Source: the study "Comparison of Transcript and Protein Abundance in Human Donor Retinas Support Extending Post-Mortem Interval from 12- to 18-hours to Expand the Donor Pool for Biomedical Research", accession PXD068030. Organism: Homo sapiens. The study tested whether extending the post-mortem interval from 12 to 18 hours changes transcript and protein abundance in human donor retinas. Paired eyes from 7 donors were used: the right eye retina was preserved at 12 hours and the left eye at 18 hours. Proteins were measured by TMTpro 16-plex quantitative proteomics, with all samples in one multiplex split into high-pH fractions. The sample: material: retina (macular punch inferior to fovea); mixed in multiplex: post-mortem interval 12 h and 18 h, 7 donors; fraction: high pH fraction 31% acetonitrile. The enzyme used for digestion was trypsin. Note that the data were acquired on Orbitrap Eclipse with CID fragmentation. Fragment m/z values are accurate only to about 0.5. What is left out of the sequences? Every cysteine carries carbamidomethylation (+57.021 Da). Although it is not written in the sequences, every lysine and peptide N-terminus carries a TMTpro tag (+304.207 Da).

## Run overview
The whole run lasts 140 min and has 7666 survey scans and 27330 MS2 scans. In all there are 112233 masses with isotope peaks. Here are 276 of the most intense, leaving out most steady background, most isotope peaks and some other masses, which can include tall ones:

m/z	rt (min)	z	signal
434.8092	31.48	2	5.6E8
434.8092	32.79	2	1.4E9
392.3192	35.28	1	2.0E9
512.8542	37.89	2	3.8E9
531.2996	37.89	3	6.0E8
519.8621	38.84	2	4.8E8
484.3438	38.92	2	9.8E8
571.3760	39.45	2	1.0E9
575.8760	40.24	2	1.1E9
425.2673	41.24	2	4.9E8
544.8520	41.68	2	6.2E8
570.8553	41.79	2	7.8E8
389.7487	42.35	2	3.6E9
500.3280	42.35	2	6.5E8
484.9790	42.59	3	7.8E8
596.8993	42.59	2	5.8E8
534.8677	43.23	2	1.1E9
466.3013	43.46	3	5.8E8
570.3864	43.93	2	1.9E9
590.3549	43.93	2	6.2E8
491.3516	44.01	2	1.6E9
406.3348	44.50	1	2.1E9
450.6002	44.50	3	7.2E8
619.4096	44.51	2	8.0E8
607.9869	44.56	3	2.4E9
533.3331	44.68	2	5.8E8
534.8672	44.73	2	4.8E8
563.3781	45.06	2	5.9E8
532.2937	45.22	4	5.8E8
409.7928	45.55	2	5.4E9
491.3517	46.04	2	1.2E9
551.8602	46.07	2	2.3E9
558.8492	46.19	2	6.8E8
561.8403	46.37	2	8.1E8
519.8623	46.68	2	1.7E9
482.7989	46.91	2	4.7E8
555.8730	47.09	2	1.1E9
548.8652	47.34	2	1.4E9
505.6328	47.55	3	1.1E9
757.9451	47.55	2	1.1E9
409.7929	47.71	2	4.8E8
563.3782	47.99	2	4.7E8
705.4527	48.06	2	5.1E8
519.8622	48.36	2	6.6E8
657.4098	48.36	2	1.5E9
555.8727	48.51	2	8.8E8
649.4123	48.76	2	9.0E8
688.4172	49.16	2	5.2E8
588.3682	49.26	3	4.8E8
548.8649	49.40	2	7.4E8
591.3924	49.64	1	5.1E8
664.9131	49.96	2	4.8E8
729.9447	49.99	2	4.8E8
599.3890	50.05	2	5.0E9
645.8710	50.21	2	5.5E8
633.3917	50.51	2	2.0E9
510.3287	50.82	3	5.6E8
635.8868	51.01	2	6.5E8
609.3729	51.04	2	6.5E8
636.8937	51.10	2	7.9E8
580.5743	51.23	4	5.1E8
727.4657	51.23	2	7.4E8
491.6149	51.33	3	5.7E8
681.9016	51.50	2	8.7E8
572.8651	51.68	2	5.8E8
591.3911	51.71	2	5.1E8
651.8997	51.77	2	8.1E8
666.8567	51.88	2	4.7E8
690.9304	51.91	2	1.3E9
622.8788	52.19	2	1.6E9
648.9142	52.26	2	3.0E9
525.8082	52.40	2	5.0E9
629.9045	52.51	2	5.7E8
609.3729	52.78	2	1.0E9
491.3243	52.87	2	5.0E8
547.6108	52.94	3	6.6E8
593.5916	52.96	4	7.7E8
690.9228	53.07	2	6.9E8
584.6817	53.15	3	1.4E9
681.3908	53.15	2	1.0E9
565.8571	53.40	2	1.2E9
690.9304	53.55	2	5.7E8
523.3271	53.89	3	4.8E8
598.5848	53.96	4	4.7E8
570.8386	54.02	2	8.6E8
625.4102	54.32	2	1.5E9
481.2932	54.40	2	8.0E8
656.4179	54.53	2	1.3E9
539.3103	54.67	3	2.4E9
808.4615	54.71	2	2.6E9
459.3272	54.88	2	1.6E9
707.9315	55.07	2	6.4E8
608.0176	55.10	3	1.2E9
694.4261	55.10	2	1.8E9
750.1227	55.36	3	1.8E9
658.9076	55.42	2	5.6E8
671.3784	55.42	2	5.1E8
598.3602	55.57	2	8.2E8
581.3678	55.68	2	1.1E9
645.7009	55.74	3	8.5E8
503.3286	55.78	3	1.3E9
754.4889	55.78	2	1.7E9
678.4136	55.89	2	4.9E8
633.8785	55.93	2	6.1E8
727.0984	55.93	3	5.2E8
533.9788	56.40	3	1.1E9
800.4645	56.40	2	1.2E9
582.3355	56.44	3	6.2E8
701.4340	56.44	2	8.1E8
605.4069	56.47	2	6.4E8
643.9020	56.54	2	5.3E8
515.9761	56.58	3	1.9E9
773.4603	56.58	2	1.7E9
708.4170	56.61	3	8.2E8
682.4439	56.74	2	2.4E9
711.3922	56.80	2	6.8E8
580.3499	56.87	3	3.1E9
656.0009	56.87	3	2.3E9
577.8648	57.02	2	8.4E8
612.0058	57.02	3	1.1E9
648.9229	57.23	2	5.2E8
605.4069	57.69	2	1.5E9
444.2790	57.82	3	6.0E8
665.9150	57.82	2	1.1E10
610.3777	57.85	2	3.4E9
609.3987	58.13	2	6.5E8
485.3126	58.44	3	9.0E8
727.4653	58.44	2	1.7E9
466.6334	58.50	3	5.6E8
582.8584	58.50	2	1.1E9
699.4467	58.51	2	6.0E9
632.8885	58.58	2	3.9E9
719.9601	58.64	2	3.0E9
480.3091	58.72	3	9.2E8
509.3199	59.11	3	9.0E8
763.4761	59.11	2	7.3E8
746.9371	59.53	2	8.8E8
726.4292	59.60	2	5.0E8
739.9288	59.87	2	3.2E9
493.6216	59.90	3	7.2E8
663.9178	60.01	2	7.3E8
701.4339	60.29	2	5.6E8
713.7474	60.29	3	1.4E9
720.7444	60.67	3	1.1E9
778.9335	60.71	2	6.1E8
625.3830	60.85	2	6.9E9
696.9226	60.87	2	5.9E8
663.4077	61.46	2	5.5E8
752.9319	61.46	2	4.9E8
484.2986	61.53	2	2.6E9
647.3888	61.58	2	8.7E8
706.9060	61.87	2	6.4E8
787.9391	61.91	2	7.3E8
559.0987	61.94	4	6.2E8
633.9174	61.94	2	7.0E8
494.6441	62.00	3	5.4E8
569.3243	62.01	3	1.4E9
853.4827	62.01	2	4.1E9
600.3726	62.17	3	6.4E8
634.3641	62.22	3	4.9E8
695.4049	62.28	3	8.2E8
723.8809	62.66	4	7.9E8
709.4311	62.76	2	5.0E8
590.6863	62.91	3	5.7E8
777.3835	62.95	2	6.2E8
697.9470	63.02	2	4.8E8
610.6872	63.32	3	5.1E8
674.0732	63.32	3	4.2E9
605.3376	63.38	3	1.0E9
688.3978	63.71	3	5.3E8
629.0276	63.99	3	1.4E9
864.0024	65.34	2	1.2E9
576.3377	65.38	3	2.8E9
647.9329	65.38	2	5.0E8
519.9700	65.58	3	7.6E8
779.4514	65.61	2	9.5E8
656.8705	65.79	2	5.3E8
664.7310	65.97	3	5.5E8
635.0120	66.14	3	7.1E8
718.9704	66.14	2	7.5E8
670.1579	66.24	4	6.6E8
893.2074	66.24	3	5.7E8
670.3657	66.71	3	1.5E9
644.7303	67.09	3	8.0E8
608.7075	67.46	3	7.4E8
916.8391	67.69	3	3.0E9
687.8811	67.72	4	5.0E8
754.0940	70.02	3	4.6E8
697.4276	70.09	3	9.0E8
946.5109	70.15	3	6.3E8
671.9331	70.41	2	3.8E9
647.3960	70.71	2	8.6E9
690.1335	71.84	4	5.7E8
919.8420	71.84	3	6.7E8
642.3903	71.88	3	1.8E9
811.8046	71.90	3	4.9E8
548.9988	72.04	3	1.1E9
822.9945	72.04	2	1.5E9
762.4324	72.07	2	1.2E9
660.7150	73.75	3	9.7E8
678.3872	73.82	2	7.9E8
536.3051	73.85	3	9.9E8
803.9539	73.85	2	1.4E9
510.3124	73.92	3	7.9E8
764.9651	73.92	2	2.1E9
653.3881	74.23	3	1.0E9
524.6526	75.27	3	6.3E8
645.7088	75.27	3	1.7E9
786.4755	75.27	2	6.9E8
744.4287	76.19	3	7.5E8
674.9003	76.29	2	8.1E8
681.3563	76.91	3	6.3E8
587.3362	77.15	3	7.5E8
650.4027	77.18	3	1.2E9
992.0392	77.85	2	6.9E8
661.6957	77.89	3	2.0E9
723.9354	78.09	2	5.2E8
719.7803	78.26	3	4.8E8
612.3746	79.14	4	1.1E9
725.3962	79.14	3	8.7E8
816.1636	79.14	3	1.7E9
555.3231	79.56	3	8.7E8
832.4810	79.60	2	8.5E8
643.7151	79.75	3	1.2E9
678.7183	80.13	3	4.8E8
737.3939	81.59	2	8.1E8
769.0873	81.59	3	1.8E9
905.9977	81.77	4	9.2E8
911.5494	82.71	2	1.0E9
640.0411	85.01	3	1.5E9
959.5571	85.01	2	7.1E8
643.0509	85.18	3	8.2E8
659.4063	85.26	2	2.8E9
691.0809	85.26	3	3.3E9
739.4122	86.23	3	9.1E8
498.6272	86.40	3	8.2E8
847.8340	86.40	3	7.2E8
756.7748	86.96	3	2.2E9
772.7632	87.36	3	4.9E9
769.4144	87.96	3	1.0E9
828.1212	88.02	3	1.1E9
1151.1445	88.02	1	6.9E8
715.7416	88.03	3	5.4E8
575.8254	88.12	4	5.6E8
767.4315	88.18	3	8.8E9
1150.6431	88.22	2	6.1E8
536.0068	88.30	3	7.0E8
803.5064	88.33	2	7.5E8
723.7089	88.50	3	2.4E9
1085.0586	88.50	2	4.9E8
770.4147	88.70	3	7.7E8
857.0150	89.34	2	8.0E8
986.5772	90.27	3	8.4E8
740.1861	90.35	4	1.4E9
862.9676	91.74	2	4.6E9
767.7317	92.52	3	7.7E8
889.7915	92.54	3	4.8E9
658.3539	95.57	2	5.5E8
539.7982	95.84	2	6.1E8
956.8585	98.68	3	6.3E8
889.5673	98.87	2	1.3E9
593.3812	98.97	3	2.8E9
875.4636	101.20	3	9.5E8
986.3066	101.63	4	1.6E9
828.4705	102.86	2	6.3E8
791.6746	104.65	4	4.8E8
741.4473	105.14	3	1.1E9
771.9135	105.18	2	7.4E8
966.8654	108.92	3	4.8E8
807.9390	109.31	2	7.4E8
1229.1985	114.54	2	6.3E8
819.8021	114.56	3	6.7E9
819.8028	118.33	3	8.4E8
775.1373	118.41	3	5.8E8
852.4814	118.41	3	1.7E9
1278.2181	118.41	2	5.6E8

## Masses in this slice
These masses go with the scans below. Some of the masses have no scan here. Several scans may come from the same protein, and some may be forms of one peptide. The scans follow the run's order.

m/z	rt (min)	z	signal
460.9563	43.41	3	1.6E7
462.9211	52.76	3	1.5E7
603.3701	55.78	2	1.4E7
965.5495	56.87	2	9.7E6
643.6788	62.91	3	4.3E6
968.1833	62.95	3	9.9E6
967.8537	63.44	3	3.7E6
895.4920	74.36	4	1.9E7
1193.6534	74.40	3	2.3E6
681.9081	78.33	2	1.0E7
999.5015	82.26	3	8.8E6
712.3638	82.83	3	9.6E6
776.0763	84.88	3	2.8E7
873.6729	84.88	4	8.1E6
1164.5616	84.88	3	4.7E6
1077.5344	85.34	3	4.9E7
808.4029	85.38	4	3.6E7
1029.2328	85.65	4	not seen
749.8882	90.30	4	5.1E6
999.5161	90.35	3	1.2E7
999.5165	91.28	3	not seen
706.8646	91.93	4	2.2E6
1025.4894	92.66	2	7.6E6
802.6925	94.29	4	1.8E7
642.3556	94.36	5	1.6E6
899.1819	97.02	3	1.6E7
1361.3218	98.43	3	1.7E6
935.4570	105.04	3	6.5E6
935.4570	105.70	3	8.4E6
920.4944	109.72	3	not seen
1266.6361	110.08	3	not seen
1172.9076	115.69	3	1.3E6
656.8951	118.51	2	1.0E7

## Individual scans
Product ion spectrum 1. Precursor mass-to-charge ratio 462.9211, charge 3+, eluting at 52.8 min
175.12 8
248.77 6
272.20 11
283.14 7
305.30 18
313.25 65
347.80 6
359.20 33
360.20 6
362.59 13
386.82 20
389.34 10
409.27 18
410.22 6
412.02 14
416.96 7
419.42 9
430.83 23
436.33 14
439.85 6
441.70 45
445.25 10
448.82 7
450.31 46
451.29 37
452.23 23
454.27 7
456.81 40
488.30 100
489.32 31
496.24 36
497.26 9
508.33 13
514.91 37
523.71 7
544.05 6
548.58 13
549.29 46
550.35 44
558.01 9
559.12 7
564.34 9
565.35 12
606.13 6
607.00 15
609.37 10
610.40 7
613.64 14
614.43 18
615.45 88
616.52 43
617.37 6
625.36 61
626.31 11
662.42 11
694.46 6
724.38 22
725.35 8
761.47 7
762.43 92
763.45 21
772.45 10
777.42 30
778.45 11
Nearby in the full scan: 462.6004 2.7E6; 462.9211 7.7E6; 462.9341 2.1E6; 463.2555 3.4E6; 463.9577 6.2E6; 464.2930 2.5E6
Marked peaks:
- y1, 175.12
- y5++, 313.25
- y3, 359.20
- y3 M+1, 360.20
- y6++, 386.82
- b4++, 450.31
- y4, 488.30
- y4 M+1, 489.32
- b5++, 514.91
- b7++, 607.00
- b2, 615.45
- b2 M+1, 616.52
- y5, 625.36
- y5 M+1, 626.31
- b3, 762.43
- b3 M+1, 763.45
- y6, 772.45
Proposed sequence: FYFHEALR
Chance of being right: 0.99
Protein: Telomeric repeat-binding factor 2 (TERF2, Q15554)

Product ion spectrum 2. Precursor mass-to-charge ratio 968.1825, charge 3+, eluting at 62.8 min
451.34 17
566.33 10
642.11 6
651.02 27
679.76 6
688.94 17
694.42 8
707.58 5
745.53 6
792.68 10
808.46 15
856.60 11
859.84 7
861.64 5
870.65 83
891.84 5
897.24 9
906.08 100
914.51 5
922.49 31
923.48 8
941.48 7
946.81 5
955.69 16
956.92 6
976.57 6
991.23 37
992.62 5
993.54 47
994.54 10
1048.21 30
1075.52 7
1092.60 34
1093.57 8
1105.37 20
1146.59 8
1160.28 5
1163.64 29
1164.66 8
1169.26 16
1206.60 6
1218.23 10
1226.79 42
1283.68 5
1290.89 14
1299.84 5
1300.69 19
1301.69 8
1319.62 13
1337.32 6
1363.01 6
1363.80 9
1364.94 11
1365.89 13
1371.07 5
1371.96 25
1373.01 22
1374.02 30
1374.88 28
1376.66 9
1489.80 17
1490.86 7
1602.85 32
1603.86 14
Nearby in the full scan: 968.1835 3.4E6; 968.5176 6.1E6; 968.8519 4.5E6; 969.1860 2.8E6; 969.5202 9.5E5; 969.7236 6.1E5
Marked peaks:
- y1, 451.34
- y2, 566.33
- y9++, 651.02
- b11-H2O++, 679.76
- b11++, 688.94
- y3, 694.42
- y10++, 707.58
- b12++, 745.53
- y12++, 792.68
- y4, 808.46
- b14-H2O++, 861.64
- b14++, 870.65
- b15++, 906.08
- y5, 922.49
- y5 M+1, 923.48
- b16++, 955.69
- y6-NH3, 976.57
- b17++, 991.23
- y6, 993.54
- y6 M+1, 994.54
- b18++, 1048.21
- y7-NH3, 1075.52
- y7, 1092.60
- y7 M+1, 1093.57
- y8-NH3, 1146.59
- b20-H2O++, 1160.28
- y8, 1163.64
- y8 M+1, 1164.66
- b20++, 1169.26
- b9, 1206.60
- b21++, 1226.79
- y9-NH3, 1283.68
- y9, 1300.69
- b10, 1319.62
- b11, 1376.66
- b12, 1489.80
- b12 M+1, 1490.86
- b13, 1602.85
- b13 M+1, 1603.86
Proposed sequence: QTIGN(-17.03)SCGTIGLIHAVANNQDK
Chance of being right: 0.60
Runners-up: Q(-17.03)TIGNSCGTIGLIHAVANNQDK, probability 0.05; none of these, probability 0.35
Protein: Ubiquitin carboxyl-terminal hydrolase isozyme L1 (UCHL1, P09936), if the peptide is right

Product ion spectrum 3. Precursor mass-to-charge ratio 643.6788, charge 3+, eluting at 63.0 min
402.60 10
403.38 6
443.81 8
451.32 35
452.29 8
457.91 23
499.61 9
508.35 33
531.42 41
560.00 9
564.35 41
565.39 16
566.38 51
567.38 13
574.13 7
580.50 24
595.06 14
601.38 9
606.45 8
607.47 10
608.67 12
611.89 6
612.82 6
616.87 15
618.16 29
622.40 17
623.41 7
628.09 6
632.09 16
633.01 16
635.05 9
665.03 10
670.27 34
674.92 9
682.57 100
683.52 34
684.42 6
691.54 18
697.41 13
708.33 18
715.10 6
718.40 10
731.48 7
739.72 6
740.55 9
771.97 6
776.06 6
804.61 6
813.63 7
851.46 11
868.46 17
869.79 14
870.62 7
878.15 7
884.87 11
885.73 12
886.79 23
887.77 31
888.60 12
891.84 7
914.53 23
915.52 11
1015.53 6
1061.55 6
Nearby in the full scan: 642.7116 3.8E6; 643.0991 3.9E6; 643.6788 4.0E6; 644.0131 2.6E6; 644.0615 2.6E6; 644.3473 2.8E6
Marked peaks:
- y1, 451.32
- y1 M+1, 452.29
- b6++, 457.91
- y6++, 508.35
- b7++, 531.42
- b8++, 560.00
- b2, 564.35
- b2 M+1, 565.39
- y2, 566.38
- y2 M+1, 567.38
- y8++, 606.45
- b9++, 616.87
- y9++, 635.05
- b10++, 682.57
- y3, 697.41
- b4, 718.40
- y5-NH3, 851.46
- y5, 868.46
- b6, 914.53
- b6 M+1, 915.52
- y6, 1015.53
- b7, 1061.55
Proposed sequence: MQPGPVFGNMDK
Chance of being right: 0.99
Protein: VIP36-like protein (LMAN2L, Q9H0V9)

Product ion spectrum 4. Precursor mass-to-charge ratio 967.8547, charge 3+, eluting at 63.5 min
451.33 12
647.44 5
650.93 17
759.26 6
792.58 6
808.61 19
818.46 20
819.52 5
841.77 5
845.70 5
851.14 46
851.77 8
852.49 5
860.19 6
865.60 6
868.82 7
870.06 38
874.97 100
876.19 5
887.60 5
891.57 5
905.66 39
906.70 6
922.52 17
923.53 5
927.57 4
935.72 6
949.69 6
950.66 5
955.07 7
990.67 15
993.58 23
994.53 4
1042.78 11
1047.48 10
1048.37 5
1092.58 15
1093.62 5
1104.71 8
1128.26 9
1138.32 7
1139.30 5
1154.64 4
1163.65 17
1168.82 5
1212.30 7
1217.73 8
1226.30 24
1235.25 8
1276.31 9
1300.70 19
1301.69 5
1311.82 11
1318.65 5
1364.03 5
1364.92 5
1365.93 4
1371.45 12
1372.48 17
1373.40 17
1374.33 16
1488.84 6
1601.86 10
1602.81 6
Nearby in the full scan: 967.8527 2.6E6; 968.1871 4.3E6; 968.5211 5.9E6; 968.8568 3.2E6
Marked peaks:
- y1, 451.33
- b3, 647.44
- y9++, 650.93
- y4, 808.61
- b5, 818.46
- b5 M+1, 819.52
- b14++, 870.06
- b6, 887.60
- b15++, 905.66
- y5, 922.52
- y5 M+1, 923.53
- b16++, 955.07
- b17++, 990.67
- y6, 993.58
- y6 M+1, 994.53
- y17++, 1042.78
- b7 or b18++, 1047.48
- y7, 1092.58
- y7 M+1, 1093.62
- b19++, 1104.71
- y19++, 1128.26
- y8, 1163.65
- b20++, 1168.82
- b21++ or y21-H2O++, 1226.30
- y21++, 1235.25
- y9, 1300.70
- b10, 1318.65
- b12, 1488.84
- b13, 1601.86
- b13 M+1, 1602.81
Proposed sequence: QTIGNS(-18.01)CGTIGLIHAVANNQDK
Chance of being right: 0.85
Runners-up: none of these, probability 0.15
Protein: Ubiquitin carboxyl-terminal hydrolase isozyme L1 (UCHL1, P09936)

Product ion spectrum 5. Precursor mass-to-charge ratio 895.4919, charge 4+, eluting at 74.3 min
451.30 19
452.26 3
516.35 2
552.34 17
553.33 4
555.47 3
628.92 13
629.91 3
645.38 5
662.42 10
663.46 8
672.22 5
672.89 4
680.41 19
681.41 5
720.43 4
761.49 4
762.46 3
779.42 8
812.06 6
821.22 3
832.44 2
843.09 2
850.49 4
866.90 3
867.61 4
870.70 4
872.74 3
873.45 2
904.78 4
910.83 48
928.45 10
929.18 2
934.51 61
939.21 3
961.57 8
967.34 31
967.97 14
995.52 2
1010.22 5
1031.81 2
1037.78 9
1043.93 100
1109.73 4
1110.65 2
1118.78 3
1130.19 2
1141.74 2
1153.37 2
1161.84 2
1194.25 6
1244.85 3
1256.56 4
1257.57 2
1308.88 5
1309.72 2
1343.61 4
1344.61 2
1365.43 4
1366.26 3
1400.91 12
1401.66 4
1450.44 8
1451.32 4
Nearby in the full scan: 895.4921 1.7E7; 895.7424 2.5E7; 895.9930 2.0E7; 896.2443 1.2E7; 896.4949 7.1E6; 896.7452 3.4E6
Marked peaks:
- y1, 451.30
- y1 M+1, 452.26
- y2, 552.34
- y2 M+1, 553.33
- b8++, 628.92
- y3-H2O, 662.42
- y3, 680.41
- y3 M+1, 681.41
- b4, 720.43
- y4-H2O, 761.49
- y4, 779.42
- y5-H2O, 832.44
- b5, 867.61
- b14++, 939.21
- b6, 995.52
- y18++, 1118.78
- b18++, 1130.19
- b19++, 1194.25
- b20++, 1244.85
- b8, 1256.56
- b8 M+1, 1257.57
- b21++, 1308.88
- b9, 1343.61
- b9 M+1, 1344.61
- b22++, 1365.43
- b23++, 1400.91
- b24++, 1450.44
Proposed sequence: TSVQFQNFSPTVVHPGDLQTQLAVQTK
Chance of being right: 0.99
Protein: AP-2 complex subunit alpha-1 (AP2A1, O95782)

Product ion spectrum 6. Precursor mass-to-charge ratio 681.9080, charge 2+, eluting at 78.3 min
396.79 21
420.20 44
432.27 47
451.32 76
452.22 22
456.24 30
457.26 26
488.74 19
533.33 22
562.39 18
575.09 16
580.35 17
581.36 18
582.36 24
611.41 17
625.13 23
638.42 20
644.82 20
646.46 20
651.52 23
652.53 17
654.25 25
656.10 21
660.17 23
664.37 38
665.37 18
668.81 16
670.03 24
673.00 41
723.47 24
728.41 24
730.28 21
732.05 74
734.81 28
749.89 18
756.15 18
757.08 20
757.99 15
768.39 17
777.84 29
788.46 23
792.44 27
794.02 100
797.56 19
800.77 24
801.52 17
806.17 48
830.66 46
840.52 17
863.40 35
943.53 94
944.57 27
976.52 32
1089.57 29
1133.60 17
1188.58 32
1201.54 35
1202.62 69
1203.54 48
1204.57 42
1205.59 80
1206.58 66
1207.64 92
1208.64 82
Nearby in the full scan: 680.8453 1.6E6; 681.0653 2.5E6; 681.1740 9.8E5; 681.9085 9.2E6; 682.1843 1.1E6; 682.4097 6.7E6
Marked peaks:
- b1, 420.20
- b2, 533.33
- b3, 664.37
- b3 M+1, 665.37
- precursor-H2O++, 673.00
- b4, 792.44
- b5, 863.40
- y8, 943.53
- y8 M+1, 944.57
- b6, 976.52
- b7, 1089.57
- b8, 1188.58
Proposed sequence: DIMQALLVR
Chance of being right: 0.99
Protein: Telomeric repeat-binding factor 2 (TERF2, Q15554)

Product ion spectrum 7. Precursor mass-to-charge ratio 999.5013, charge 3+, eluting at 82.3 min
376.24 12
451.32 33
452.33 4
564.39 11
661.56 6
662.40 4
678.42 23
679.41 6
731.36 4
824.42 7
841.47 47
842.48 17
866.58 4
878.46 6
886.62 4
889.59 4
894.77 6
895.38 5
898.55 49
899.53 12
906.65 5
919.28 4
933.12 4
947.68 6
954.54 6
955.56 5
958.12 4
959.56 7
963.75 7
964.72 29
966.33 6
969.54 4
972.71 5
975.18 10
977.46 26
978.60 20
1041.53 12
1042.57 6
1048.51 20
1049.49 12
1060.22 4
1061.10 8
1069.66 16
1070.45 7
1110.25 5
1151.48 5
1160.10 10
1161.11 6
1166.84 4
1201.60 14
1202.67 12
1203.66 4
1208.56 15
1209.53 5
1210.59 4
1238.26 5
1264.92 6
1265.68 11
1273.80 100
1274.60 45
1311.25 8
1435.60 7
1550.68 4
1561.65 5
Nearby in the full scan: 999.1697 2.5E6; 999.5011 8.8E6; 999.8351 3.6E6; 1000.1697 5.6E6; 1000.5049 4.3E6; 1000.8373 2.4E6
Marked peaks:
- b1, 376.24
- y1, 451.32
- y1 M+1, 452.33
- y2, 564.39
- y3, 678.42
- y3 M+1, 679.41
- b5, 731.36
- y4, 841.47
- y4 M+1, 842.48
- y12++, 866.58
- b6, 878.46
- b15++, 898.55
- y5, 954.54
- y5 M+1, 955.56
- b7-H2O, 959.56
- b16-H2O++, 969.54
- y14++, 975.18
- b7, 977.46
- y6, 1041.53
- y6 M+1, 1042.57
- b8, 1048.51
- b8 M+1, 1049.49
- y16++, 1060.22
- b18-H2O++, 1069.66
- b19++, 1160.10
- y7, 1201.60
- y7 M+1, 1202.67
- b9, 1208.56
- b9 M+1, 1209.53
- b10, 1265.68
- b21++, 1273.80
- y21++, 1311.25
- b12, 1435.60
- b13, 1550.68
- y10, 1561.65
Proposed sequence: APSGNFVACGGLDNMCSIYNLK
Chance of being right: 0.99
Protein: Guanine nucleotide-binding protein G(I)/G(S)/G(T) subunit beta-3 (GNB3, P16520)

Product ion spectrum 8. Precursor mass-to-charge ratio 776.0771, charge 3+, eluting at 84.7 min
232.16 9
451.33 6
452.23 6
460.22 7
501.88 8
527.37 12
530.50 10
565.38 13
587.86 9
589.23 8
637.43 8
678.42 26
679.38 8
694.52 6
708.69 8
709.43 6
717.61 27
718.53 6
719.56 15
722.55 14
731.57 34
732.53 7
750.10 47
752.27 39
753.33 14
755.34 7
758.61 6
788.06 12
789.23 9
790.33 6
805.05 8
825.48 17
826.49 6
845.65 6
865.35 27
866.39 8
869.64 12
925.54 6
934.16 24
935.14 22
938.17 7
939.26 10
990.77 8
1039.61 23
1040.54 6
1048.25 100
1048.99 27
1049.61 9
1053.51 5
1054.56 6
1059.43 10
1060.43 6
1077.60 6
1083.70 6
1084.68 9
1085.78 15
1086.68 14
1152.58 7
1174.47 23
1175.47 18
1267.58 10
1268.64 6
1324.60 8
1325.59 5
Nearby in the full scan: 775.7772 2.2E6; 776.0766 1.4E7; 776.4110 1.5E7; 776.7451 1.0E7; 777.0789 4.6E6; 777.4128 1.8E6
Marked peaks:
- y2, 232.16
- b1, 452.23
- y4, 460.22
- y8++, 501.88
- b6++, 527.37
- y9++, 530.50
- b2, 565.38
- y10++, 587.86
- y5, 589.23
- y11++, 637.43
- b3, 678.42
- b3 M+1, 679.38
- y12++, 694.52
- b10-H2O++, 722.55
- b10++, 731.57
- y6, 752.27
- y6 M+1, 753.33
- b11++, 788.06
- b4, 825.48
- b4 M+1, 826.49
- y7, 865.35
- y7 M+1, 866.39
- b12++, 869.64
- b13++, 934.16
- y16++, 938.17
- b15++, 1048.25
- b6, 1053.51
- y9, 1059.43
- y9 M+1, 1060.43
- b7, 1152.58
- y10, 1174.47
- y10 M+1, 1175.47
- b8, 1267.58
- b8 M+1, 1268.64
- b9, 1324.60
- b9 M+1, 1325.59
Proposed sequence: FILFNNVDGHLYELDGR
Chance of being right: 0.99
Protein: Ubiquitin carboxyl-terminal hydrolase isozyme L1 (UCHL1, P09936)

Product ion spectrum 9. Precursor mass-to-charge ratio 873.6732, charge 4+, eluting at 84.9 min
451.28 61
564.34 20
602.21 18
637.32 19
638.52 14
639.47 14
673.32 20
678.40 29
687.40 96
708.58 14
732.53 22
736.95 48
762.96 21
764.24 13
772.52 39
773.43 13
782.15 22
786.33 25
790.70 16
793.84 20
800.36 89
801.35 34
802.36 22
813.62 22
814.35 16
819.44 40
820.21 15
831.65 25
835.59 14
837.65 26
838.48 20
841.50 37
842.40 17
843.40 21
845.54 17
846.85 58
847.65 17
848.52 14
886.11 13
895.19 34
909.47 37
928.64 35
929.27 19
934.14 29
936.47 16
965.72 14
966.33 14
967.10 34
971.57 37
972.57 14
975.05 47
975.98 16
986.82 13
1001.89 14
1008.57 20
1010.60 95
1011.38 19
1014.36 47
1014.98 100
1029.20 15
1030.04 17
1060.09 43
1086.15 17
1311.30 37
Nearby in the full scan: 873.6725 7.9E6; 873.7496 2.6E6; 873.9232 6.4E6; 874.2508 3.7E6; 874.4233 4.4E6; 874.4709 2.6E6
Relative to scan 7, the neutral mass is about 495.18 Da heavier. Recurring here: scan 7's y1, y2, y3, y4, y14++, y16++ and y21++.
Marked peaks:
- y1, 451.28
- y2, 564.34
- b3, 637.32
- y3, 678.40
- b4, 800.36
- b4 M+1, 801.35
- y4, 841.50
- y4 M+1, 842.40
- b13-H2O++ or a5, 843.40
- y13++, 895.19
- b15++, 909.47
- y5-H2O, 936.47
- y14++, 975.05
- y15++, 1010.60
- y16++, 1060.09
- y21++, 1311.30
Proposed sequence: TCAYAPSGNFVACGGLDNMCSIYNLK
Chance of being right: 0.90
Protein: Guanine nucleotide-binding protein G(I)/G(S)/G(T) subunit beta-3 (GNB3, P16520)

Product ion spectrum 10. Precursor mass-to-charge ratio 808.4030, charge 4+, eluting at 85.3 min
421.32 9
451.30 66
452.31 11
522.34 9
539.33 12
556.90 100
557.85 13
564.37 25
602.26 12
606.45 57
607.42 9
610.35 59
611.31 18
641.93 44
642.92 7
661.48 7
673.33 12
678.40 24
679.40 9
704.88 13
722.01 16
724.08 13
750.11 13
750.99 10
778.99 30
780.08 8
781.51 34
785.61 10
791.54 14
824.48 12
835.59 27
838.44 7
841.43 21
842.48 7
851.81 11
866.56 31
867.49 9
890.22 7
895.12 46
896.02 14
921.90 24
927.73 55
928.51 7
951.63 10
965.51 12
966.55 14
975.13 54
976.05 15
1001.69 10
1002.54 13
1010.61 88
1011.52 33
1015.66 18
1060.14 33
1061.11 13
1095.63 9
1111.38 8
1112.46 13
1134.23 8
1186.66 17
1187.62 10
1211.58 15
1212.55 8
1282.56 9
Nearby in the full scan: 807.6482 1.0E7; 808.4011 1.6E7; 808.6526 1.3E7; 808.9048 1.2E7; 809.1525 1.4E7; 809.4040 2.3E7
Relative to scan 7, the neutral mass is about 234.10 Da heavier. The peaks in common include scan 7's y1, y2, y3, y4, y12++, y14++ and y16++. Shifted by that mass: that scan's b1 to 610.35 (b3 here), b5 to 965.51 (b7 here), b6 to 1112.46 (b8 here), b7 to 1211.58 (b9 here), b8 to 1282.56 (b10 here).
Marked peaks:
- y4++, 421.32
- y1, 451.30
- y1 M+1, 452.31
- b2, 539.33
- b8++, 556.90
- y2, 564.37
- b9++, 606.45
- b3, 610.35
- b3 M+1, 611.31
- b10++, 641.93
- y3-NH3, 661.48
- y3, 678.40
- y9++, 724.08
- b13++, 778.99
- y10++, 781.51
- y4-NH3, 824.48
- b14++, 835.59
- y4, 841.43
- y4 M+1, 842.48
- y12++, 866.56
- y13++, 895.12
- b7, 965.51
- y14++, 975.13
- y15++, 1010.61
- b17++, 1015.66
- y16++, 1060.14
- b18++, 1095.63
- b8, 1112.46
- b20-H2O++, 1186.66
- b9, 1211.58
- b9 M+1, 1212.55
- b10, 1282.56
Proposed sequence: AYAPSGNFVACGGLDNMCSIYNLK
Chance of being right: 0.99
Protein: Guanine nucleotide-binding protein G(I)/G(S)/G(T) subunit beta-3 (GNB3, P16520)

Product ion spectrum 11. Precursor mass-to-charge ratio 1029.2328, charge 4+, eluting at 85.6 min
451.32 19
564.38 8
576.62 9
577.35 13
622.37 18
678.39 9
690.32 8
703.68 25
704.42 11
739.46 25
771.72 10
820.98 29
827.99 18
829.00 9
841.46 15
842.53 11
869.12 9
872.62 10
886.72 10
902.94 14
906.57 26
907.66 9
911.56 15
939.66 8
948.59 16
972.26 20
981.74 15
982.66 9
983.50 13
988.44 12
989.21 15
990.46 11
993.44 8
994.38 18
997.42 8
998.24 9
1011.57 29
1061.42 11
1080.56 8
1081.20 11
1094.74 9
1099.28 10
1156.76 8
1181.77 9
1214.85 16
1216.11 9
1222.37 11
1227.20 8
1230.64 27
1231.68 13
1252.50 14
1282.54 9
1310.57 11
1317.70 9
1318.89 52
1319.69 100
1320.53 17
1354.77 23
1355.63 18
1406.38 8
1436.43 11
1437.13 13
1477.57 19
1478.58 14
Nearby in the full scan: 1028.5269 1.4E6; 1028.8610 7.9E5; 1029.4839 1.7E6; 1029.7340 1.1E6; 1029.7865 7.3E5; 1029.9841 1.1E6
Against scan 9, the neutral mass is about 622.24 Da heavier. The peaks in common include that scan's y1, y2, y3 and y4.
Marked peaks:
- y1, 451.32
- y2, 564.38
- y3, 678.39
- y4, 841.46
- y4 M+1, 842.53
- y13++, 902.94
- b5, 911.56
- b15++, 990.46
- y19++, 1227.20
- b22-H2O++, 1317.70
- y21++, 1318.89
- y22++, 1354.77
- b9, 1406.38
- y23++, 1436.43
- b10, 1477.57
- b10 M+1, 1478.58
Proposed sequence: SSWVM(+15.99)TCAYAPSGNFVACGGLDNM(+15.99)CSIYNLK
Chance of being right: 0.90
Protein: Guanine nucleotide-binding protein G(I)/G(S)/G(T) subunit beta-3 (GNB3, P16520)

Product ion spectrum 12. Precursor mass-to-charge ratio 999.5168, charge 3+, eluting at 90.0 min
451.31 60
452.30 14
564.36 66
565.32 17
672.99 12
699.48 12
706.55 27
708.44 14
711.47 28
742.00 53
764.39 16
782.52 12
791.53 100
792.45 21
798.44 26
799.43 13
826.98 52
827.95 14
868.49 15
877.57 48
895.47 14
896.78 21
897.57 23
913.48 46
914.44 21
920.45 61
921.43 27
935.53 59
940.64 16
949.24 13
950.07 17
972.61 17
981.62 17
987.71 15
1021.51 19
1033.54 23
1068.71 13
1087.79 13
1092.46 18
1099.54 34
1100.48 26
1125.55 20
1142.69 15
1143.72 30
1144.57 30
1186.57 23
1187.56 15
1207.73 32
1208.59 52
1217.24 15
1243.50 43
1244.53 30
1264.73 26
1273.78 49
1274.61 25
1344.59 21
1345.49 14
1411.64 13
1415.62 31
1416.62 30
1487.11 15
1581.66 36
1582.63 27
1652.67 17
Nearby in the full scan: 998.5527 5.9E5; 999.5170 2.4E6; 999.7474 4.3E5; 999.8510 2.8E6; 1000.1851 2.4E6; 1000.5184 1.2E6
Marked peaks:
- y1, 451.31
- y1 M+1, 452.30
- y2, 564.36
- y2 M+1, 565.32
- y9++, 672.99
- b11++, 706.55
- y10++, 708.44
- y3, 711.47
- b12++, 742.00
- b4, 764.39
- b13-H2O++, 782.52
- b13++, 791.53
- y4, 798.44
- y4 M+1, 799.43
- b14++, 826.98
- b15-H2O++, 868.49
- b15++, 877.57
- y14++ or y5-H2O, 895.47
- y5, 913.48
- y5 M+1, 914.44
- b6, 920.45
- b6 M+1, 921.43
- b17-H2O++, 940.64
- b7, 1021.51
- b18-H2O++, 1033.54
- b8, 1092.46
- y6, 1099.54
- y6 M+1, 1100.48
- b20++, 1143.72
- y7, 1186.57
- y7 M+1, 1187.56
- b9, 1207.73
- b21++, 1217.24
- y8, 1243.50
- y8 M+1, 1244.53
- b22-H2O++ or b10, 1264.73
- b22++, 1273.78
- y9, 1344.59
- y9 M+1, 1345.49
- b11, 1411.64
- y10, 1415.62
- y10 M+1, 1416.62
- b13, 1581.66
- b13 M+1, 1582.63
- b14, 1652.67
Proposed sequence: VSCLGVTADGM(+15.99)AVATGSWDSFLK
Chance of being right: 0.99
Protein: Guanine nucleotide-binding protein G(I)/G(S)/G(T) subunit beta-3 (GNB3, P16520)

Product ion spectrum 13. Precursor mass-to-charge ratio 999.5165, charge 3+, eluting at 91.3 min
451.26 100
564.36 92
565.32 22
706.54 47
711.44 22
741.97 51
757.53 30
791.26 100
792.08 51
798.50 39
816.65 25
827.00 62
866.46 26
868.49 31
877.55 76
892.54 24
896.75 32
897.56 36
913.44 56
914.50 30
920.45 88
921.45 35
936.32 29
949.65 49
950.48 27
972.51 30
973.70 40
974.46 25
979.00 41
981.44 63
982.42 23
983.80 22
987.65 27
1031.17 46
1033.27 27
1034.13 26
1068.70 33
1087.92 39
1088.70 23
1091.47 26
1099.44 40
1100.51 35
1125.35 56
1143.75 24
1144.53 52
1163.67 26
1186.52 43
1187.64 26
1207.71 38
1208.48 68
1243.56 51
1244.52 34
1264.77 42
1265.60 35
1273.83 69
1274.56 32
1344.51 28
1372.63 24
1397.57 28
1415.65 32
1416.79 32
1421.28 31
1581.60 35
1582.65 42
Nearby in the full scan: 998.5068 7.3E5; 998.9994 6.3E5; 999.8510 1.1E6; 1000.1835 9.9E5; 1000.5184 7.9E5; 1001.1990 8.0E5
Same precursor as scan 12. Shared peaks include scan 12's y3, y4, y5, y6, y7, y8, y9 and y10.
Marked peaks:
- y1, 451.26
- y2, 564.36
- y2 M+1, 565.32
- b11++, 706.54
- y3, 711.44
- b12++, 741.97
- b13++, 791.26
- y4, 798.50
- b14++, 827.00
- b15-H2O++, 868.49
- b15++, 877.55
- a6, 892.54
- y5, 913.44
- y5 M+1, 914.50
- b6, 920.45
- b6 M+1, 921.45
- b17++, 949.65
- b19-H2O++ or b19-NH3++, 1091.47
- y6, 1099.44
- y6 M+1, 1100.51
- b20++, 1143.75
- y7, 1186.52
- y7 M+1, 1187.64
- y8, 1243.56
- y8 M+1, 1244.52
- b22++, 1273.83
- y9, 1344.51
- y10, 1415.65
- y10 M+1, 1416.79
Proposed sequence: VSCLGVTADGM(+15.99)AVATGSWDSFLK
Chance of being right: 0.99
Protein: Guanine nucleotide-binding protein G(I)/G(S)/G(T) subunit beta-3 (GNB3, P16520)

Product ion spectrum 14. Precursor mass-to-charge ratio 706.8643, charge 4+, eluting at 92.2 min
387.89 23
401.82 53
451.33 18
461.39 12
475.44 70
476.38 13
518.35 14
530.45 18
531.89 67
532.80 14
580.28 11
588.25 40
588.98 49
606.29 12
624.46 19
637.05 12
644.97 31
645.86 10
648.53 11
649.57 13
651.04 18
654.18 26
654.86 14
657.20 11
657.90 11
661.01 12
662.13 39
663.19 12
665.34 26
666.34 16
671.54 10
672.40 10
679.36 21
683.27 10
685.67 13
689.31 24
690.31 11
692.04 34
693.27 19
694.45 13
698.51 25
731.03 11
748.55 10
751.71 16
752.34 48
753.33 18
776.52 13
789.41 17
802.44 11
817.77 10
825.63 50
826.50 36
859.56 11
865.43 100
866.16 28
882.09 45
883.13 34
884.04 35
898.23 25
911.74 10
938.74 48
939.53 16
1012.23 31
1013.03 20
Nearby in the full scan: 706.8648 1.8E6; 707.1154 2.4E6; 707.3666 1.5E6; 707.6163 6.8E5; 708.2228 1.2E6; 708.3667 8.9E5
Against scan 8, this peptide measures about 498.22 Da heavier. Recurring here: that scan's y6 and y7. Shifted by that mass, divided by the ion's charge: that scan's b6++ to 776.52 (b10++ here).
Marked peaks:
- b4++, 401.82
- b5++, 475.44
- b2, 518.35
- b6++, 531.89
- b8++, 662.13
- b3, 665.34
- b15+++, 692.04
- y6, 752.34
- y6 M+1, 753.33
- b10++, 776.52
- b4, 802.44
- y14++, 825.63
- y7, 865.43
- y15++, 882.09
- y16++, 938.74
- y17++, 1012.23
Proposed sequence: VNFHFILFN(+0.98)NVDGHLYELDGR
Chance of being right: 0.60
Runners-up: VNFHFILFNN(+0.98)VDGHLYELDGR, probability 0.35
Protein: Ubiquitin carboxyl-terminal hydrolase isozyme L1 (UCHL1, P09936)

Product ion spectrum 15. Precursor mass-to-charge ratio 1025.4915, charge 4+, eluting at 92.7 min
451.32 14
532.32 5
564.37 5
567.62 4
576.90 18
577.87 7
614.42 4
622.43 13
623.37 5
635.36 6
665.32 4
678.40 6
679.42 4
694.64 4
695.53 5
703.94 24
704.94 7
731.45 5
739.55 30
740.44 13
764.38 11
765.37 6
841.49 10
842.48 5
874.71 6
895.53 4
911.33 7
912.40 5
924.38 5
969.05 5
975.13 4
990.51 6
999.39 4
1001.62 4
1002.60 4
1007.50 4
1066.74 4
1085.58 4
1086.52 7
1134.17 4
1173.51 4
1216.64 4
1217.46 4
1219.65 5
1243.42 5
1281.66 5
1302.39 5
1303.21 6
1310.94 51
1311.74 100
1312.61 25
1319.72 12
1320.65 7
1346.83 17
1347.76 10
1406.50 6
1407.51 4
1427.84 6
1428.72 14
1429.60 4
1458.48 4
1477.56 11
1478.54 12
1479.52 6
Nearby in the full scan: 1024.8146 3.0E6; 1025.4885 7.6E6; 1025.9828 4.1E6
Marked peaks:
- y1, 451.32
- y2, 564.37
- b8++, 622.43
- b3, 665.32
- y3, 678.40
- b9++, 703.94
- b10++, 739.55
- b4, 764.38
- b4 M+1, 765.37
- y4, 841.49
- y4 M+1, 842.48
- b5, 911.33
- b5 M+1, 912.40
- b15++, 990.51
- y21++, 1310.94
- y22++, 1346.83
- b9, 1406.50
- b9 M+1, 1407.51
- b10, 1477.56
- b10 M+1, 1478.54
Proposed sequence: SSWVM(+15.99)TCAYAPSGNFVACGGLDNMCSIYNLK as its M+1 isotope
Chance of being right: 0.65
Runners-up: SSWVM(+15.99)TCAYAPSGNFVACGGLDN(+0.98)MCSIYNLK, probability 0.15; SSWVM(+15.99)TCAYAPSGNFVACGGLDNMCSIYN(+0.98)LK, probability 0.05; none of these, probability 0.15
Protein: Guanine nucleotide-binding protein G(I)/G(S)/G(T) subunit beta-3 (GNB3, P16520)

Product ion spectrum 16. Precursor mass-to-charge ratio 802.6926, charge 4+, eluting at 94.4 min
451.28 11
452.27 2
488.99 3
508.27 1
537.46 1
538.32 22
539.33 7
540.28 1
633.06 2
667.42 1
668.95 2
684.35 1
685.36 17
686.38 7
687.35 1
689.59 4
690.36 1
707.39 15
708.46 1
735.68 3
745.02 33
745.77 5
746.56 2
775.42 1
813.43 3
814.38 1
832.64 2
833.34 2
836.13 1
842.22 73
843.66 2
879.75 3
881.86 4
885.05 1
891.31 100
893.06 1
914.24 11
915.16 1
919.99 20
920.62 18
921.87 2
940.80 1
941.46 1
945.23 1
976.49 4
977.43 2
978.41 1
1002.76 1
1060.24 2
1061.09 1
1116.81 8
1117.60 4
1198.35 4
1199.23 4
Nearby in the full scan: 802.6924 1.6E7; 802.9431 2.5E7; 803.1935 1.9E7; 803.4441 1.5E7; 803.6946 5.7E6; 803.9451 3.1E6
Marked peaks:
- y1, 451.28
- y1 M+1, 452.27
- y2, 538.32
- y2 M+1, 539.33
- y3, 685.36
- y3 M+1, 686.38
- b10++, 689.59
- b17+++, 707.39
- b18+++, 745.02
- y4, 813.43
- y4 M+1, 814.38
- b20+++, 842.22
- b14++, 879.75
- b22+++, 919.99
- y5, 976.49
- y5 M+1, 977.43
- b18++, 1116.81
- b19++, 1198.35
Proposed sequence: IRPGGVHQDLPLGLMDDIYQFSK
Chance of being right: 0.99
Protein: NADH dehydrogenase [ubiquinone] iron-sulfur protein 2, mitochondrial (NDUFS2, O75306)

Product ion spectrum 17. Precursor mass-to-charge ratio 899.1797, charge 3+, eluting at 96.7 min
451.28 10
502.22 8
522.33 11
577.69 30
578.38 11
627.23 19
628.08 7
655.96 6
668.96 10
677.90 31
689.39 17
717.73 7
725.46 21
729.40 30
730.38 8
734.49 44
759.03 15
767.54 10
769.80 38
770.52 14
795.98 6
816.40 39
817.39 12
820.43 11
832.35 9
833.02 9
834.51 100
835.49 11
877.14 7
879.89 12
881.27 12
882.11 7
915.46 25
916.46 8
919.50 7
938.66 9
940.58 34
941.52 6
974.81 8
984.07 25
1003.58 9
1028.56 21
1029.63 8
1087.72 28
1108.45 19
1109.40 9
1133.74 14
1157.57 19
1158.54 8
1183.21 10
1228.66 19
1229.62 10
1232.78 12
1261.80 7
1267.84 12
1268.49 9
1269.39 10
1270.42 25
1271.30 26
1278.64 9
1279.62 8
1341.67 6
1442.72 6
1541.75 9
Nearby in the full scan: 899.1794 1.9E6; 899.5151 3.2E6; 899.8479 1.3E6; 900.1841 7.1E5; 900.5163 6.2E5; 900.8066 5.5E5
Marked peaks:
- b5++, 577.69
- b6++, 627.23
- b7++, 677.90
- y7, 729.40
- y7 M+1, 730.38
- b8++, 734.49
- b9++, 769.80
- y8, 816.40
- y8 M+1, 817.39
- b10++, 834.51
- y9, 915.46
- y9 M+1, 916.46
- a3 or b12++, 940.58
- b13++, 984.07
- b14-H2O++, 1003.58
- y10, 1028.56
- y10 M+1, 1029.63
- b16++, 1133.74
- y11, 1157.57
- y11 M+1, 1158.54
- b17++, 1183.21
- y12, 1228.66
- y12 M+1, 1229.62
- b18++, 1232.78
- y13, 1341.67
- y14, 1442.72
- y15, 1541.75
Proposed sequence: KACADVTLAELVSGLEVVGR
Chance of being right: 0.99
Protein: Guanine nucleotide-binding protein G(I)/G(S)/G(T) subunit beta-3 (GNB3, P16520)

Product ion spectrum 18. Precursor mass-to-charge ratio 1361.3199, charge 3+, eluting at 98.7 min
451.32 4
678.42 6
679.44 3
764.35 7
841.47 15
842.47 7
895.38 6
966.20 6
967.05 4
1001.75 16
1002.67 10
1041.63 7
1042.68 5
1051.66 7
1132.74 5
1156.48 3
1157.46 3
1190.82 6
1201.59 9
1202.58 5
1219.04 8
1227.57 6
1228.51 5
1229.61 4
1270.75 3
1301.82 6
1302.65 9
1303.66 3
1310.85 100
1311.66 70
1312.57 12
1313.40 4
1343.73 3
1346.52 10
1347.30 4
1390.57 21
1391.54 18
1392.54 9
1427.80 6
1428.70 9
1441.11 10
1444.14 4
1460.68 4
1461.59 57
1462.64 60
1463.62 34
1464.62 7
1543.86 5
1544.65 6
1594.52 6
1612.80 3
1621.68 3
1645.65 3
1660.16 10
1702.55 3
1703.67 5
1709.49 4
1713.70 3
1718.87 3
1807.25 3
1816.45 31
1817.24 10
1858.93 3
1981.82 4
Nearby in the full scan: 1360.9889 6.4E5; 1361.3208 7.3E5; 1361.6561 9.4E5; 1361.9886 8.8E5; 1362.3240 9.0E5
Compared with scan 9, this peptide measures about 590.27 Da heavier. Recurring here: scan 9's y3, y4 and y21++. Moved by the same mass: that scan's b3 to 1227.57 (b8 here), b4 to 1390.57 (b9 here), y1 to 1041.63 (y6 here).
Marked peaks:
- y3, 678.42
- y3 M+1, 679.44
- b4, 764.35
- y4, 841.47
- y4 M+1, 842.47
- b5, 895.38
- y15-H2O++ or y15-NH3++, 1001.75
- y6, 1041.63
- y6 M+1, 1042.68
- b7, 1156.48
- b7 M+1, 1157.46
- y7, 1201.59
- y7 M+1, 1202.58
- y19++, 1219.04
- b8, 1227.57
- b8 M+1, 1228.51
- y21++, 1310.85
- y22++, 1346.52
- b9, 1390.57
- b9 M+1, 1391.54
- b24++, 1441.11
- b10, 1461.59
- b10 M+1, 1462.64
- y10-NH3, 1544.65
- b12, 1645.65
- y27++, 1660.16
- y28++, 1709.49
- y12-H2O, 1713.70
- b30-H2O++, 1807.25
- b30++, 1816.45
Proposed sequence: SSWVMTCAYAPSGNFVACGGLDNMCSIYNLK
Chance of being right: 0.90
Protein: Guanine nucleotide-binding protein G(I)/G(S)/G(T) subunit beta-3 (GNB3, P16520)

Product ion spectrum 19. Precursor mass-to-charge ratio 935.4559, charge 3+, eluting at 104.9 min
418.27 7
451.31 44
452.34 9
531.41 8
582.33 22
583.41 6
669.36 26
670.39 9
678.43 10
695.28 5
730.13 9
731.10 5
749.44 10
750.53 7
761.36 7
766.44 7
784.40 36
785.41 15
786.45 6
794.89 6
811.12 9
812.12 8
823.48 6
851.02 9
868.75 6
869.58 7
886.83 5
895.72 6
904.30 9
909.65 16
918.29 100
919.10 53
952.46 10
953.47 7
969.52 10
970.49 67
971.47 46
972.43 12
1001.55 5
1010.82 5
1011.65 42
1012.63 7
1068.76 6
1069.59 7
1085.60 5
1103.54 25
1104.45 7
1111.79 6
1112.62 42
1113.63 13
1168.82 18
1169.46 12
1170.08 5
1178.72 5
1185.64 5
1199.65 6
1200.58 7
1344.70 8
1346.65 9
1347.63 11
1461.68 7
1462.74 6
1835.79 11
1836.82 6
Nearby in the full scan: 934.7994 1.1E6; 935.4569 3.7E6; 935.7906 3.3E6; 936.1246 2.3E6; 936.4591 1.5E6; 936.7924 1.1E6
Marked peaks:
- b1, 418.27
- y1, 451.31
- y1 M+1, 452.34
- b2, 531.41
- y2, 582.33
- y2 M+1, 583.41
- y3, 669.36
- y3 M+1, 670.39
- b3, 678.43
- y9++, 730.13
- b4, 749.44
- y4-H2O, 766.44
- y4, 784.40
- y4 M+1, 785.41
- b11++, 811.12
- y12++ or b13++, 918.29
- y5-H2O, 952.46
- b6, 969.52
- y5, 970.49
- y5 M+1, 971.47
- b15++, 1068.76
- y6, 1069.59
- b8, 1199.65
- y8, 1344.70
- b9, 1346.65
- y12, 1835.79
- y12 M+1, 1836.82
Proposed sequence: LLFAGYDDFNCN(+0.98)VWDSMK
Chance of being right: 0.50
Runners-up: LLFAGYDDFN(+0.98)CNVWDSMK, probability 0.45
Protein: Guanine nucleotide-binding protein G(I)/G(S)/G(T) subunit beta-3 (GNB3, P16520)

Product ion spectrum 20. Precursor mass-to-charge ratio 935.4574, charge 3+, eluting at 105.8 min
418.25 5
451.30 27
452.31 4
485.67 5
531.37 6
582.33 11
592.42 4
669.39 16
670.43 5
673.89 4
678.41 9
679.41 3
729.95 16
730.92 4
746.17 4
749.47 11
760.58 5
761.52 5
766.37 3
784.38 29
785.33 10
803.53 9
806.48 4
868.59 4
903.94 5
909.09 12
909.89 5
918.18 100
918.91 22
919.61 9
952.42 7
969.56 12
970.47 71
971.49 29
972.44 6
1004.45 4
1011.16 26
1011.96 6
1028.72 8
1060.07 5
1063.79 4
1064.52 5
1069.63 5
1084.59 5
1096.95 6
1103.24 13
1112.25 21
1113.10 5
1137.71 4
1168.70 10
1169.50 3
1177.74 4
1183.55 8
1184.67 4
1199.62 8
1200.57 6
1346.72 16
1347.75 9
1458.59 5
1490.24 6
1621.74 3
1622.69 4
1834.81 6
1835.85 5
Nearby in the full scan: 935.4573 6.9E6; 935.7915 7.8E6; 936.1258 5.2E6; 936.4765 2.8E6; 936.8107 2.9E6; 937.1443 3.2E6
Marked peaks:
- b1, 418.25
- y1, 451.30
- y1 M+1, 452.31
- b2, 531.37
- y2, 582.33
- y3, 669.39
- y3 M+1, 670.43
- b9++, 673.89
- b3, 678.41
- b3 M+1, 679.41
- y9++, 729.95
- b4, 749.47
- y4-H2O, 766.37
- y4, 784.38
- y4 M+1, 785.33
- y10++, 803.53
- b5, 806.48
- b12++, 868.59
- b13-H2O++, 909.09
- b13++ or y12++, 918.18
- y5-H2O, 952.42
- b6, 969.56
- y5, 970.47
- y5 M+1, 971.49
- b14++, 1011.16
- y6, 1069.63
- b7, 1084.59
- b16-H2O++, 1103.24
- b16++, 1112.25
- y16++, 1137.71
- b17-H2O++, 1168.70
- b17++, 1177.74
- b8, 1199.62
- b8 M+1, 1200.57
- b9, 1346.72
- b9 M+1, 1347.75
- y9, 1458.59
- b13, 1834.81
Proposed sequence: LLFAGYDDFNCN(+0.98)VWDSMK
Chance of being right: 0.60
Runners-up: LLFAGYDDFN(+0.98)CNVWDSMK, probability 0.40
Protein: Guanine nucleotide-binding protein G(I)/G(S)/G(T) subunit beta-3 (GNB3, P16520)

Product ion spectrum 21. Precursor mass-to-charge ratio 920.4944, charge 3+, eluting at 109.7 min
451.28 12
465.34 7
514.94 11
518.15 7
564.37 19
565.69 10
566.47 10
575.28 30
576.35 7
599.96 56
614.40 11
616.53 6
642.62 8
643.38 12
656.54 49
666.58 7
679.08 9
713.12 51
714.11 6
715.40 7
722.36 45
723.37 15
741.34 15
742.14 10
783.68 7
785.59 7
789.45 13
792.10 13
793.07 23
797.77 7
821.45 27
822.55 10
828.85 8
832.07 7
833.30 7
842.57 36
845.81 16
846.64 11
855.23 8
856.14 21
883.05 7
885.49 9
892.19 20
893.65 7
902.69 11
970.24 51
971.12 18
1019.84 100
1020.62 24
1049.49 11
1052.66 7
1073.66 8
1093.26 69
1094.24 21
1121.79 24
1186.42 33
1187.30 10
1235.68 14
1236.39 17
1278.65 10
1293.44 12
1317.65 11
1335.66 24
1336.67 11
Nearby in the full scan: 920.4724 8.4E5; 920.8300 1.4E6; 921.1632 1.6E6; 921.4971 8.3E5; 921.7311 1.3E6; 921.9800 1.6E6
Marked peaks:
- b6++, 465.34
- b7++, 514.94
- y4, 518.15
- b8++, 564.37
- y5, 575.28
- y5 M+1, 576.35
- b9++, 599.96
- b10++, 656.54
- b11++, 713.12
- a4, 715.40
- y6, 722.36
- y6 M+1, 723.37
- b12++, 741.34
- b13++, 792.10
- y7, 821.45
- y7 M+1, 822.55
- b14++, 856.14
- b16++, 970.24
- b17++, 1019.84
- y9, 1049.49
- b18++, 1093.26
- b19++, 1121.79
- b20++, 1186.42
- b21++, 1235.68
- y11, 1278.65
- b22++, 1293.44
- y12, 1335.66
- y12 M+1, 1336.67
Proposed sequence: GHMLADVVAIIGTQDIVFGEVDR
Chance of being right: 0.99
Protein: NADH dehydrogenase [ubiquinone] iron-sulfur protein 2, mitochondrial (NDUFS2, O75306)

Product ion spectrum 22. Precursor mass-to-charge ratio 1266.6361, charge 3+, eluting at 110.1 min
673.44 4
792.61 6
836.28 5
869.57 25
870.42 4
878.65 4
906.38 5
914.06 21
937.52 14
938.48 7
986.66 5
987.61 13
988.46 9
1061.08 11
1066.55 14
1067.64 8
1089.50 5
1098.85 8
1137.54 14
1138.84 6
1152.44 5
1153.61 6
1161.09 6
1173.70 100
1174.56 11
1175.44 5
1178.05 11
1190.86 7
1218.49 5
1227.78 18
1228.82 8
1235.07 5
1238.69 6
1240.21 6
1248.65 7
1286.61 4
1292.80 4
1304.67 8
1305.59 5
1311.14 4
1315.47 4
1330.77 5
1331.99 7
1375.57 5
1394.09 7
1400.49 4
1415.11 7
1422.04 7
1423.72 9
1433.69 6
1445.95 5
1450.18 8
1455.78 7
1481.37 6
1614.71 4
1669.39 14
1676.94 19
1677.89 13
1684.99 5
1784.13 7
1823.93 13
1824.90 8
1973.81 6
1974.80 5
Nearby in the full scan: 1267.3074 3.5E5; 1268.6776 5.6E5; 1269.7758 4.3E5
Marked peaks:
- y6, 673.44
- b6, 906.38
- b15++, 914.06
- y8, 937.52
- y8 M+1, 938.48
- b16++, 987.61
- b17++, 1061.08
- b7, 1066.55
- b7 M+1, 1067.64
- y10, 1137.54
- b22++, 1330.77
- b10, 1455.78
- b25++, 1481.37
- y15, 1676.94
- y15 M+1, 1677.89
- y16, 1823.93
- y16 M+1, 1824.90
- b16, 1973.81
- b16 M+1, 1974.80
Proposed sequence: ATIANMCPEYGATAAFFPVDEVSITYLVQTGR as its M+1 isotope
Chance of being right: 0.90
Protein: Cytoplasmic aconitate hydratase (ACO1, P21399)

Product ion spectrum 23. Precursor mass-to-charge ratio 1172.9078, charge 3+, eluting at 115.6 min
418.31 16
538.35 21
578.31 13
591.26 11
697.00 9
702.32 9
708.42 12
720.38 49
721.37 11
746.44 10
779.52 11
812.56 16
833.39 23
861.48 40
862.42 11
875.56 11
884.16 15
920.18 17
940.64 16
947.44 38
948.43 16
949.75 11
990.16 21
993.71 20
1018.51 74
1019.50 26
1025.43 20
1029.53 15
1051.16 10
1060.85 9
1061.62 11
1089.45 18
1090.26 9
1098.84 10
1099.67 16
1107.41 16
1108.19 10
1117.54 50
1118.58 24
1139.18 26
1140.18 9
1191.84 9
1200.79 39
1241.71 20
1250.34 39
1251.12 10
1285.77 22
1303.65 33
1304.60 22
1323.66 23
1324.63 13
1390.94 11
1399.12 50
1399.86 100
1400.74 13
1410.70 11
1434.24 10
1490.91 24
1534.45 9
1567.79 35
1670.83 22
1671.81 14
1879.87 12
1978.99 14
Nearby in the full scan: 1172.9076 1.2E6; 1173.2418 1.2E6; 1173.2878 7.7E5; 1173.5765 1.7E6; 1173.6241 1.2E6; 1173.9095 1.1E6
Marked peaks:
- b1, 418.31
- b2, 578.31
- y5, 591.26
- y6-H2O, 702.32
- y6, 720.38
- y6 M+1, 721.37
- b4, 746.44
- b11++, 779.52
- y7, 833.39
- b5, 861.48
- b5 M+1, 862.42
- y8, 947.44
- y8 M+1, 948.43
- b15++, 993.71
- y9, 1018.51
- y9 M+1, 1019.50
- b7, 1029.53
- b16++, 1051.16
- b17++, 1107.41
- y10, 1117.54
- y10 M+1, 1118.58
- b18++, 1200.79
- b19++, 1250.34
- b20++, 1285.77
- y11, 1303.65
- y11 M+1, 1304.60
- b9, 1323.66
- b9 M+1, 1324.63
- b22++, 1399.12
- b10, 1410.70
- b12, 1670.83
Proposed sequence: ICPADPAFFSFINNSDLWVANIETGEER
Chance of being right: 0.99
Protein: Dipeptidyl peptidase 9 (DPP9, Q86TI2)

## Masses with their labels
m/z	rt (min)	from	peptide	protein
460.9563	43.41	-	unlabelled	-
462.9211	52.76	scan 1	FYFHEALR	TERF2
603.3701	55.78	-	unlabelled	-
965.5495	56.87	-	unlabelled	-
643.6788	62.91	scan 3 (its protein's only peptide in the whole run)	MQPGPVFGNMDK	LMAN2L (rests on one peptide)
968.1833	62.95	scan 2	QTIGN(-17.03)SCGTIGLIHAVANNQDK (uncertain)	UCHL1, if the peptide is right
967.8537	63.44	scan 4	QTIGNS(-18.01)CGTIGLIHAVANNQDK	UCHL1
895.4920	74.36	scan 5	TSVQFQNFSPTVVHPGDLQTQLAVQTK	AP2A1
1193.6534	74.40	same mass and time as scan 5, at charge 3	TSVQFQNFSPTVVHPGDLQTQLAVQTK	AP2A1
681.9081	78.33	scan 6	DIMQALLVR	TERF2
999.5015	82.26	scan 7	APSGNFVACGGLDNMCSIYNLK	GNB3
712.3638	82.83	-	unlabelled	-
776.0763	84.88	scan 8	FILFNNVDGHLYELDGR	UCHL1
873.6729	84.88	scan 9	TCAYAPSGNFVACGGLDNMCSIYNLK	GNB3
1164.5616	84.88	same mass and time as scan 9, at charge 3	TCAYAPSGNFVACGGLDNMCSIYNLK	GNB3
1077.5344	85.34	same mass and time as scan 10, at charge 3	AYAPSGNFVACGGLDNMCSIYNLK	GNB3
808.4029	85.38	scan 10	AYAPSGNFVACGGLDNMCSIYNLK	GNB3
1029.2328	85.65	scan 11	SSWVM(+15.99)TCAYAPSGNFVACGGLDNM(+15.99)CSIYNLK	GNB3
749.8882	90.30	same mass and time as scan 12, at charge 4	VSCLGVTADGM(+15.99)AVATGSWDSFLK	GNB3
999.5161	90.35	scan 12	VSCLGVTADGM(+15.99)AVATGSWDSFLK	GNB3
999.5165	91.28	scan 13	VSCLGVTADGM(+15.99)AVATGSWDSFLK	GNB3
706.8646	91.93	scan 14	VNFHFILFN(+0.98)NVDGHLYELDGR (site uncertain)	UCHL1
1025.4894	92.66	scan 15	SSWVM(+15.99)TCAYAPSGNFVACGGLDNMCSIYNLK as its M+1 isotope (uncertain)	GNB3
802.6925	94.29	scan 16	IRPGGVHQDLPLGLMDDIYQFSK	NDUFS2
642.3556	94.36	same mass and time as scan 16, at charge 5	IRPGGVHQDLPLGLMDDIYQFSK	NDUFS2
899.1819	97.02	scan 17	KACADVTLAELVSGLEVVGR	GNB3
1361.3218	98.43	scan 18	SSWVMTCAYAPSGNFVACGGLDNMCSIYNLK	GNB3
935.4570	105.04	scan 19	LLFAGYDDFNCN(+0.98)VWDSMK (site uncertain)	GNB3
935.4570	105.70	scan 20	LLFAGYDDFNCN(+0.98)VWDSMK (site uncertain)	GNB3
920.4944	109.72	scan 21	GHMLADVVAIIGTQDIVFGEVDR	NDUFS2
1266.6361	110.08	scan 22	ATIANMCPEYGATAAFFPVDEVSITYLVQTGR as its M+1 isotope	ACO1
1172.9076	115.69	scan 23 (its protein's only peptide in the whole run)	ICPADPAFFSFINNSDLWVANIETGEER	DPP9 (rests on one peptide)
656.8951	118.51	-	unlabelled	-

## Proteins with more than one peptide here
- Scans 1 and 6: 2 peptides of Telomeric repeat-binding factor 2 (TERF2, Q15554). These scans cover residues 101-108 and 123-131 of its 542 residues.
- Scans 4, 8 and 14: 3 peptides of Ubiquitin carboxyl-terminal hydrolase isozyme L1 (UCHL1, P09936). These scans cover residues 84-105 and 158-178 of its 223 residues. Scan 2 may belong here too.
- Scans 7, 9, 10, 11, 12, 13, 15, 17, 18, 19 and 20: 7 peptides of Guanine nucleotide-binding protein G(I)/G(S)/G(T) subunit beta-3 (GNB3, P16520). These scans cover residues 23-42, 97-127, 284-301 and 315-337 of its 340 residues.
- Scans 16 and 21: 2 peptides of NADH dehydrogenase [ubiquinone] iron-sulfur protein 2, mitochondrial (NDUFS2, O75306). These scans cover residues 227-249 and 441-463 of its 463 residues.